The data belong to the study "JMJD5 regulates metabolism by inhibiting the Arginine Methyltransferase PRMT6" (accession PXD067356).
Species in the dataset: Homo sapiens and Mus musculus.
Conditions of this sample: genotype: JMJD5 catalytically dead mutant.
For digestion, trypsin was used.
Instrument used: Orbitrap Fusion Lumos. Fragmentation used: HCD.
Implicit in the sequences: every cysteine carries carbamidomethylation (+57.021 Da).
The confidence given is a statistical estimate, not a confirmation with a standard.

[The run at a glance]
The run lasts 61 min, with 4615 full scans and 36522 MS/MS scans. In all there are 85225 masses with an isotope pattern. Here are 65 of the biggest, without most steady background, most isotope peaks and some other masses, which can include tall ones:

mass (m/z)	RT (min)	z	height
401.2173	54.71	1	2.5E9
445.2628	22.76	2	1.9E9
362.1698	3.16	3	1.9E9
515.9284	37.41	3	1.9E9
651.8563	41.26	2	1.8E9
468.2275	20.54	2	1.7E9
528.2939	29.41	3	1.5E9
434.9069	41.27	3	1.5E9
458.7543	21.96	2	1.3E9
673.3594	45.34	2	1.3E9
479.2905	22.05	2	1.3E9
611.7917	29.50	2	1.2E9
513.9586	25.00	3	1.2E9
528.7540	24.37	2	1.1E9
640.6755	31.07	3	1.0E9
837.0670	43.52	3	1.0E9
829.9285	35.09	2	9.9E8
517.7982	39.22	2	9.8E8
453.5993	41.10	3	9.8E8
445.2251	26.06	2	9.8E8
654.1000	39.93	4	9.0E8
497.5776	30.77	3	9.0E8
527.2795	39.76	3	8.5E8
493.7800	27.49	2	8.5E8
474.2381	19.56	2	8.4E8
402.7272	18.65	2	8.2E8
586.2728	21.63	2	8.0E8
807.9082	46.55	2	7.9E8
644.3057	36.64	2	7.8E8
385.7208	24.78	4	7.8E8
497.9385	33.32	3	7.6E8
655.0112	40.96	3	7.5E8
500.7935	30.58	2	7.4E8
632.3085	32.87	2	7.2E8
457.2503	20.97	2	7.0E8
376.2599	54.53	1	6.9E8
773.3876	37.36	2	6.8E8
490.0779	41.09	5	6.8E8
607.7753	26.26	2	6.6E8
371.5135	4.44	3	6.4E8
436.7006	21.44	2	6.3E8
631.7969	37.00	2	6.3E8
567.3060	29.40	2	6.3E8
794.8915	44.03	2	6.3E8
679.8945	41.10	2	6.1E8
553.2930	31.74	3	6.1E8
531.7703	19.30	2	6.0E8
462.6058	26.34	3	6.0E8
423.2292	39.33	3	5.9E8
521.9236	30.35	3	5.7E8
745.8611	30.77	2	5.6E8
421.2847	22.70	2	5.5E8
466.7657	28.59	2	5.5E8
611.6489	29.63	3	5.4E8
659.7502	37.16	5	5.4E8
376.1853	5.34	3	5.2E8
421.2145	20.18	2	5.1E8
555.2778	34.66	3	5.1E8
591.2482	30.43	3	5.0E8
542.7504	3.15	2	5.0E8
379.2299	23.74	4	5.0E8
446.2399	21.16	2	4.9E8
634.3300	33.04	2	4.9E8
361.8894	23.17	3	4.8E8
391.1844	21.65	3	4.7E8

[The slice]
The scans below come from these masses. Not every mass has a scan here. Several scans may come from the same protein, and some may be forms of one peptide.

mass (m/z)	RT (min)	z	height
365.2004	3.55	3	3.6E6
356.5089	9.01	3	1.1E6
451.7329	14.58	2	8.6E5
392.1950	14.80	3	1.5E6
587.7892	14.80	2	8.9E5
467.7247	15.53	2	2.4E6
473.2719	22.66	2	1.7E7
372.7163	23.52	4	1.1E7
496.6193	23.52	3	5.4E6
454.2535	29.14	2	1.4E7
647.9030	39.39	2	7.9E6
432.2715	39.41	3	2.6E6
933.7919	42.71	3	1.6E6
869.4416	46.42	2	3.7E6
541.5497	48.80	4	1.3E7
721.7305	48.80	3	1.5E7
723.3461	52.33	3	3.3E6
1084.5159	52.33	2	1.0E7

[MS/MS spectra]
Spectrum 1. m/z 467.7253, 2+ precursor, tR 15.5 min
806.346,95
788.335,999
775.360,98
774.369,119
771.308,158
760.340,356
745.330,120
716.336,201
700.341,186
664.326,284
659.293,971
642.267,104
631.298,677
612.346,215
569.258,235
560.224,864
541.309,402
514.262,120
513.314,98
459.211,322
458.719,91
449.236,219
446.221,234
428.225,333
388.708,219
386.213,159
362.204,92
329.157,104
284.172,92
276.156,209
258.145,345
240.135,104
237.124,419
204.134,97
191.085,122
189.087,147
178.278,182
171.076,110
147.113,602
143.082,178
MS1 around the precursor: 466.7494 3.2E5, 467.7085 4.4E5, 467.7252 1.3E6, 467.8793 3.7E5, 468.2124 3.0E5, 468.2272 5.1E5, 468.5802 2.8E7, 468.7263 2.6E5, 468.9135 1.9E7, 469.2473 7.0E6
Peak labels: 147.113 y_1, 276.156 y_2, 388.708 y_6++, 560.224 b_4, 659.293 b_5, 788.335 b_6, 258.145 y_2-H2O, 642.267 b_5-NH3, 771.308 b_6-NH3, 631.298 a_5, 760.340 a_6, 458.719 p-H2O++, 459.211 p-NH3++
Peptide candidates:
1. (carb)-DRMNVEK 0.80

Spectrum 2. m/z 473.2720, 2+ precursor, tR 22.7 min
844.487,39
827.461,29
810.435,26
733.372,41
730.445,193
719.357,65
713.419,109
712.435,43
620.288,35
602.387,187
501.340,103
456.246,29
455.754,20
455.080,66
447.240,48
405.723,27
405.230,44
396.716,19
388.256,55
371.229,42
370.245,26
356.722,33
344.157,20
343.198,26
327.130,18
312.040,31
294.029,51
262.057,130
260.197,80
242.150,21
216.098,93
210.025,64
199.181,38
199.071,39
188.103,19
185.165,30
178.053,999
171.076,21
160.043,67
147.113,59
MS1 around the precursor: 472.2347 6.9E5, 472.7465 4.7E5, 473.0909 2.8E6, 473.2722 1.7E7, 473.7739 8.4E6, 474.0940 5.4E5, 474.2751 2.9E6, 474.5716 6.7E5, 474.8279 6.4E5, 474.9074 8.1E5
Peak labels: 147.113 y_1, 260.197 y_2, 388.256 y_3, 501.340 y_4, 602.387 y_5, 730.445 y_6, 844.487 y_7, 216.098 b_2, 344.157 b_3, 370.245 y_3-H2O, 371.229 y_3-NH3, 712.435 y_6-H2O, 713.419 y_6-NH3, 356.722 y_6-H2O++, 827.461 y_7-NH3, 199.071 b_2-NH3, 327.130 b_3-NH3, 188.103 a_2, 343.198 int QTL
Peptide candidates:
1. TNQTLQLK 0.99

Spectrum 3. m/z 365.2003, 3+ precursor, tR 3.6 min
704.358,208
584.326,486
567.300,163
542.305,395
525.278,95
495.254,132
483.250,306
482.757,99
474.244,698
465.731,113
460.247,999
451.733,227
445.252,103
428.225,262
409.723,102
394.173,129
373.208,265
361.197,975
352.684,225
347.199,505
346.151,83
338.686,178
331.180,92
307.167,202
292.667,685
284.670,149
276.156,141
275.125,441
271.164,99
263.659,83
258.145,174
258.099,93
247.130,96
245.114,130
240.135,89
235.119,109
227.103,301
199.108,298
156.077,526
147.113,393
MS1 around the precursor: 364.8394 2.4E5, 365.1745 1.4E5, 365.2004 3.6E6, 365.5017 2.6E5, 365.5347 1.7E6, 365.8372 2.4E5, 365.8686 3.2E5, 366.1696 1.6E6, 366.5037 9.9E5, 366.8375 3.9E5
Peak labels: 147.113 y_1, 276.156 y_2, 373.208 y_3, 428.225 b_4, 584.326 b_5, 292.667 b_5++, 361.197 b_6++, 409.723 b_7++, 474.244 b_8++, 258.145 y_2-H2O, 567.300 b_5-NH3, 704.358 b_6-NH3, 352.684 b_6-NH3++, 465.731 b_8-NH3++, 199.108 int PE-CO, 227.103 int PE, 235.119 int HP
Peptide candidates:
1. RAAERHPEK 0.99

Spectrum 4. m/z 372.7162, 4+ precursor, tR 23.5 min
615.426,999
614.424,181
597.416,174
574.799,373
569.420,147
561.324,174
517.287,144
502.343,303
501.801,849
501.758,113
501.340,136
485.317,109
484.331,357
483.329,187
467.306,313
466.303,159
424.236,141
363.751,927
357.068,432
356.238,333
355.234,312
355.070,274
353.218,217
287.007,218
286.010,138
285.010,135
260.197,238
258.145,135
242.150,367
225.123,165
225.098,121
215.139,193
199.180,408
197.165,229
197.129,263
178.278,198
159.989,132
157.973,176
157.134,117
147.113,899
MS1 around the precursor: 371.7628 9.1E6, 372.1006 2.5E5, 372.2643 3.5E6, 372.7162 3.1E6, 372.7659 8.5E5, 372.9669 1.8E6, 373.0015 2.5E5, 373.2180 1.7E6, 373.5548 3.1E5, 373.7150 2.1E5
Peak labels: 147.113 y_1, 424.236 y_7++, 517.287 y_9++, 574.799 y_10++, 258.145 y_2-NH3, 199.180 a_2
Peptide candidates:
1. LLIDSVHARAHQK 0.90

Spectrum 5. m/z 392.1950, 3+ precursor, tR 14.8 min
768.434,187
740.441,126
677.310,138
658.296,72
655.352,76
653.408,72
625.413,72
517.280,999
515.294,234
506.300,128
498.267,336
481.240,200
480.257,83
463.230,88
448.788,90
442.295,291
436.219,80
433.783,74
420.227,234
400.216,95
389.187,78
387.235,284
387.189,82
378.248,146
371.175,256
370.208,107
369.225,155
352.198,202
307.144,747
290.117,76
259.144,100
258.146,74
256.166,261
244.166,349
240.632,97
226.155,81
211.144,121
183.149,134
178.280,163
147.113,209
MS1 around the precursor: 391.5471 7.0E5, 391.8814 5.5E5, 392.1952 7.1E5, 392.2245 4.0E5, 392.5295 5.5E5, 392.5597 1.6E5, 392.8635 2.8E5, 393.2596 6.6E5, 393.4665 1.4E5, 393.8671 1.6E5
Peak labels: 147.113 y_1, 307.144 y_2, 420.227 y_3, 517.280 y_4, 259.144 y_4++, 677.310 y_5, 370.208 b_4, 498.267 b_5, 658.296 b_6, 290.117 y_2-NH3, 352.198 b_4-H2O, 480.257 b_5-H2O, 481.240 b_5-NH3, 240.632 b_5-H2O++, 183.149 int PL-CO, 211.144 int PL, 371.175 int CPL
Peptide candidates:
1. KGPSQCPLCK 0.99

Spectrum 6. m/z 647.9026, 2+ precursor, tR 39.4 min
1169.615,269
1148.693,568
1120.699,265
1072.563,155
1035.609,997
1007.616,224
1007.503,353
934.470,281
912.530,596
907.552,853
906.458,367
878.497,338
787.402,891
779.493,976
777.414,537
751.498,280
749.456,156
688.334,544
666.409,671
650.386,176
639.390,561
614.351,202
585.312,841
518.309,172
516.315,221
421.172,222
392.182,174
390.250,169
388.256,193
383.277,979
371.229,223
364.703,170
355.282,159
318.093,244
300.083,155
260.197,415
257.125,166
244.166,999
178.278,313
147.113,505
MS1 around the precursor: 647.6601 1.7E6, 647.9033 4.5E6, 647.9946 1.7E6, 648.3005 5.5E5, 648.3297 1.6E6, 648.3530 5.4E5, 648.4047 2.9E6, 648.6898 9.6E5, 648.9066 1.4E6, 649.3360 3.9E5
Peak labels: 147.113 y_1, 260.197 y_2, 388.256 y_3, 516.315 y_4, 912.530 y_7, 383.277 b_3, 666.409 b_5, 779.493 b_6, 390.250 b_6++, 907.552 b_7, 1035.609 b_8, 518.309 b_8++, 1148.693 b_9, 371.229 y_3-NH3, 355.282 a_3, 751.498 a_6, 1007.616 a_8, 1120.699 a_9, 639.390 p-NH3++, 257.125 int QQ
Peptide candidates:
1. RIIPWIQQLK 0.99

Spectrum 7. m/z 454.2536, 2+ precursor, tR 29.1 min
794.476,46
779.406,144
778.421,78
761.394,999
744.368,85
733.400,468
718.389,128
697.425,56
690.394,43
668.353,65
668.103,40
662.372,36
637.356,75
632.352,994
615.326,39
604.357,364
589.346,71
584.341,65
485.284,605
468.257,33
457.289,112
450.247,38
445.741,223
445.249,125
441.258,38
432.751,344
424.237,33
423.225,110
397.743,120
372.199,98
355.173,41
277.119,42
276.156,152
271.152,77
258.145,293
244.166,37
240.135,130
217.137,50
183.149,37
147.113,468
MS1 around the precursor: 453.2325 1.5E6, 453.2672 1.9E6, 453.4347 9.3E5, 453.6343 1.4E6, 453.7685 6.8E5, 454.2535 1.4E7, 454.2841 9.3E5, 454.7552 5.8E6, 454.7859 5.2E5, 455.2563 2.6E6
Peak labels: 147.113 y_1, 276.156 y_2, 423.225 y_3, 779.406 y_6, 485.284 b_4, 632.352 b_5, 761.394 b_6, 258.145 y_2-H2O, 468.257 b_4-NH3, 615.326 b_5-NH3, 744.368 b_6-NH3, 372.199 b_6-H2O++, 457.289 a_4, 604.357 a_5, 733.400 a_6, 445.249 p-H2O++, 445.741 p-NH3++, 277.119 int EF
Peptide candidates:
1. KAREFEK 0.50

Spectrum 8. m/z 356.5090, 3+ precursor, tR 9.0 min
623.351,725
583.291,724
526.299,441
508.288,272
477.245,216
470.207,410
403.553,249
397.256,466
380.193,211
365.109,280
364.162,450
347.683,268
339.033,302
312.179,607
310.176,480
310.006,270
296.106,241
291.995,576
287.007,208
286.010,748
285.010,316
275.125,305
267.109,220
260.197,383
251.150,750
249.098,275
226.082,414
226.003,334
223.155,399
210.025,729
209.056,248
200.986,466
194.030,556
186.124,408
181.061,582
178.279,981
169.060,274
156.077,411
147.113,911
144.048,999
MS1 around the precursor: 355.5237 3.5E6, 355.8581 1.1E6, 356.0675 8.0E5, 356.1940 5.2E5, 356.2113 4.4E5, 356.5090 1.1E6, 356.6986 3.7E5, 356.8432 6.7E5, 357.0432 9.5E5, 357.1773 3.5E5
Peak labels: 147.113 y_1, 260.197 y_2, 397.256 y_3, 526.299 y_4, 623.351 y_5, 312.179 y_5++, 508.288 y_4-H2O, 226.082 b_2-H2O, 364.162 int PEH, 380.193 int EHL, 477.245 int PEHL
Peptide candidates:
1. ENNSPEHLK 0.99

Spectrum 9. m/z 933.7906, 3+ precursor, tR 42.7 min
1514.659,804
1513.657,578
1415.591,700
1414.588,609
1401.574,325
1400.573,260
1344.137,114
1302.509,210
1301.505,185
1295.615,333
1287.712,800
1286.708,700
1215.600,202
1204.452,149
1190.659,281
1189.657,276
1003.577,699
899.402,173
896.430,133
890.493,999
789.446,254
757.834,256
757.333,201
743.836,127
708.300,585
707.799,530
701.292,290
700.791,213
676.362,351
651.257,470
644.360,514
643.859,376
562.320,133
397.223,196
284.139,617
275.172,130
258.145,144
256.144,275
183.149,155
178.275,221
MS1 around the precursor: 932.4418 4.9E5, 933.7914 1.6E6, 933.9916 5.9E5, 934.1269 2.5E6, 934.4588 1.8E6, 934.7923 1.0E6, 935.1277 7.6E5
Peak labels: 275.172 y_2, 562.320 y_5, 676.362 y_6, 789.446 y_7, 890.493 y_8, 1003.577 y_9, 1189.657 y_10, 1286.708 y_11, 643.859 y_11++, 701.292 b_6, 1414.588 b_12, 707.799 b_12++, 1513.657 b_13, 757.333 b_13++, 258.145 y_2-NH3, 183.149 a_2, 256.144 int PW-CO, 284.139 int PW, 397.223 int PWI, 644.360 y_11++ M+1, 708.300 b_12++ M+1, 757.834 b_13++ M+1, 1190.659 y_10 M+1, 1287.712 y_11 M+1, 1415.591 b_12 M+1, 1514.659 b_13 M+1
Peptide candidates:
1. LPCSENPRDTEDVPWITLNSSIQK 0.90

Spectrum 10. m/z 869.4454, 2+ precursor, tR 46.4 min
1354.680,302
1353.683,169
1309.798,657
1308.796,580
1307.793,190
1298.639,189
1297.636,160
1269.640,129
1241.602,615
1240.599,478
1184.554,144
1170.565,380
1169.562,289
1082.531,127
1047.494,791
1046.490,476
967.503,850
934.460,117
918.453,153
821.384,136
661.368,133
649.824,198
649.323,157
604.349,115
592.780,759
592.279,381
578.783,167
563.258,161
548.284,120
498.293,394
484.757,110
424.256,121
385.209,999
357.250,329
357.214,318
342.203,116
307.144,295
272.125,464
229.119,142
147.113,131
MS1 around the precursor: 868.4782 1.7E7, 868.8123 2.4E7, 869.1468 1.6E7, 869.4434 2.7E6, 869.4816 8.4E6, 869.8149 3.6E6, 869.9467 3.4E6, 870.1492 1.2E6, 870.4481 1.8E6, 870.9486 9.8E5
Peak labels: 147.113 y_1, 307.144 y_2, 604.349 y_5, 967.503 y_8, 1082.531 y_9, 1169.562 y_10, 1240.599 y_11, 1353.683 y_12, 272.125 b_2, 385.209 b_3, 498.293 b_4, 357.214 a_3, 342.203 int DLL, 548.284 int PHEAL, 661.368 int PHEALI, 1170.565 y_10 M+1, 1241.602 y_11 M+1
Peptide candidates:
1. (carb)-IDLLASDPHEALICK 0.90

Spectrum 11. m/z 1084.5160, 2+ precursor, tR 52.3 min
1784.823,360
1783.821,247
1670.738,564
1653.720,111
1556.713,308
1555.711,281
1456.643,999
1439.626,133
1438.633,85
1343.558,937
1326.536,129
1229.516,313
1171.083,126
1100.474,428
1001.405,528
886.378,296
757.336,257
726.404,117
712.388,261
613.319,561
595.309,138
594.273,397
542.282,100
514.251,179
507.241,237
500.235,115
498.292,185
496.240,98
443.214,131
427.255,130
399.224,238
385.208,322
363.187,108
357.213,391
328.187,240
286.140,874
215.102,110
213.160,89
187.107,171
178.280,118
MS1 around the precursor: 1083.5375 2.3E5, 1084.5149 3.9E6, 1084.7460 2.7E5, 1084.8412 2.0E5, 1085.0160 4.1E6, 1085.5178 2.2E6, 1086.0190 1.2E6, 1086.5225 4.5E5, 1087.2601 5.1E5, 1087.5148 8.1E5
Peak labels: 363.187 y_3, 507.241 y_5, 594.273 y_6, 757.336 y_7, 886.378 y_8, 1001.405 y_9, 1100.474 y_10, 1229.516 y_11, 1343.558 y_12, 1456.643 y_13, 1555.711 y_14, 1670.738 y_15, 1783.821 y_16, 286.140 b_3, 385.208 b_4, 498.292 b_5, 613.319 b_6, 712.388 b_7, 1326.536 y_12-NH3, 1438.633 y_13-H2O, 1439.626 y_13-NH3, 1653.720 y_15-NH3, 595.309 b_6-H2O, 357.213 a_4, 187.107 int DV-CO, 213.160 int VL, 215.102 int DV, 328.187 int DVL, 399.224 int ADVL, 427.255 int VLDV, 443.214 int DVLD, 1556.713 y_14 M+1, 1784.823 y_16 M+1
Peptide candidates:
1. VADVLDVLNEVDEYSGSSEK 0.99

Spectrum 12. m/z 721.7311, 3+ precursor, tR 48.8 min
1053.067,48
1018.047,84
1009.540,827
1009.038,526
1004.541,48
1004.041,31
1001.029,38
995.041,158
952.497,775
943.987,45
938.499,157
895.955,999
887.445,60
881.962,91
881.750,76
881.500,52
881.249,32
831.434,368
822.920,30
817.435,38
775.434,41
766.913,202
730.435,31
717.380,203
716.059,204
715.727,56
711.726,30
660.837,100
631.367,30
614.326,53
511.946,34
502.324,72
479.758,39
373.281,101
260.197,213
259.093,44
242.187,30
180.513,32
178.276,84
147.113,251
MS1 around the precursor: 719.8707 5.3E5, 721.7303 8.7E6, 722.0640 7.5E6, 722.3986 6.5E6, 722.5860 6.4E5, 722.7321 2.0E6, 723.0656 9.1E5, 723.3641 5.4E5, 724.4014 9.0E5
Peak labels: 147.113 y_1, 260.197 y_2, 373.281 y_3, 502.324 y_4, 631.367 y_5, 730.435 y_6, 775.434 y_13++, 1004.041 y_17++, 614.326 b_5, 479.758 b_8++, 660.837 b_11++, 717.380 b_12++, 766.913 b_13++, 831.434 b_14++, 895.955 b_15++, 952.497 b_16++, 1009.038 b_17++, 242.187 y_2-H2O, 995.041 y_17-H2O++, 822.920 b_14-NH3++, 887.445 b_15-NH3++, 943.987 b_16-NH3++, 715.727 p-H2O+++, 716.059 p-NH3+++, 259.093 int EE, 1004.541 y_17++ M+1, 1009.540 b_17++ M+1
Peptide candidates:
1. RSLQESTRFSQLVEELLK 0.99

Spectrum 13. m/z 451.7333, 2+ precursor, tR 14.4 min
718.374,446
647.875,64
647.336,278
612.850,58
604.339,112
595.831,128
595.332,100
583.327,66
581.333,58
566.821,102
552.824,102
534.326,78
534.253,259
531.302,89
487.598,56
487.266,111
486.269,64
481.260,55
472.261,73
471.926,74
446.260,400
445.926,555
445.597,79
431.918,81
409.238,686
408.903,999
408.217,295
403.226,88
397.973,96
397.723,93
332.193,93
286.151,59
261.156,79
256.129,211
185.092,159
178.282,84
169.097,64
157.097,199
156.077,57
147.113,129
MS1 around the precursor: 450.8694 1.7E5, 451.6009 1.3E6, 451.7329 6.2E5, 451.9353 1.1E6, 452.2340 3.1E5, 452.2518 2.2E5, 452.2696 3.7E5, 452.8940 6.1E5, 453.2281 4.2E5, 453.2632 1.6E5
Peak labels: 147.113 y_1, 261.156 y_2, 332.193 y_3, 534.253 y_5, 647.336 y_6, 718.374 y_7, 408.217 y_8++, 185.092 b_2, 256.129 b_3, 157.097 a_2
Peptide candidates:
1. SPALSDANK 0.99

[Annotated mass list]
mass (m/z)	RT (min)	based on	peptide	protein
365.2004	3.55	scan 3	RAAERHPEK	BRCA1
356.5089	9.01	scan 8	ENNSPEHLK	BRCA1
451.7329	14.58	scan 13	SPALSDANK	MSH6
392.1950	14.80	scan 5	KGPSQCPLCK	BRCA1
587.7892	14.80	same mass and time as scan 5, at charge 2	KGPSQCPLCK	BRCA1
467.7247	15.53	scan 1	(carb)-DRMNVEK (uncertain)	BRCA1, if the peptide is right
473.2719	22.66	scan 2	TNQTLQLK	MED14
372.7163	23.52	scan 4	LLIDSVHARAHQK	MED14
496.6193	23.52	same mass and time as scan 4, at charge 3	LLIDSVHARAHQK	MED14
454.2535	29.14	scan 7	KAREFEK (uncertain)	MSH6, if the peptide is right
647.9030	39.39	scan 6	RIIPWIQQLK	MED14
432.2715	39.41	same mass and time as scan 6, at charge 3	RIIPWIQQLK	MED14
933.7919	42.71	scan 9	LPCSENPRDTEDVPWITLNSSIQK	BRCA1
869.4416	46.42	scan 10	(carb)-IDLLASDPHEALICK	BRCA1
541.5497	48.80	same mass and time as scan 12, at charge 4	RSLQESTRFSQLVEELLK	BRCA1
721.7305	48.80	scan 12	RSLQESTRFSQLVEELLK	BRCA1
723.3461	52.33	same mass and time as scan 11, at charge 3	VADVLDVLNEVDEYSGSSEK	BRCA1
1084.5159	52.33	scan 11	VADVLDVLNEVDEYSGSSEK	BRCA1

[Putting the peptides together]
- Scans 2, 4 and 6: 3 peptides of Mediator of RNA polymerase II transcription subunit 14 (MED14, O60244). These scans cover residues 400-412, 488-497 and 1257-1264 of its 1454 residues.
- Scans 3, 5, 8, 9, 10, 11 and 12: 7 peptides of Breast cancer type 1 susceptibility protein (BRCA1, P38398). These scans cover residues 56-65, 71-88, 111-119, 252-260, 358-381 and 409-443 of its 1863 residues. Scan 1 may belong here too.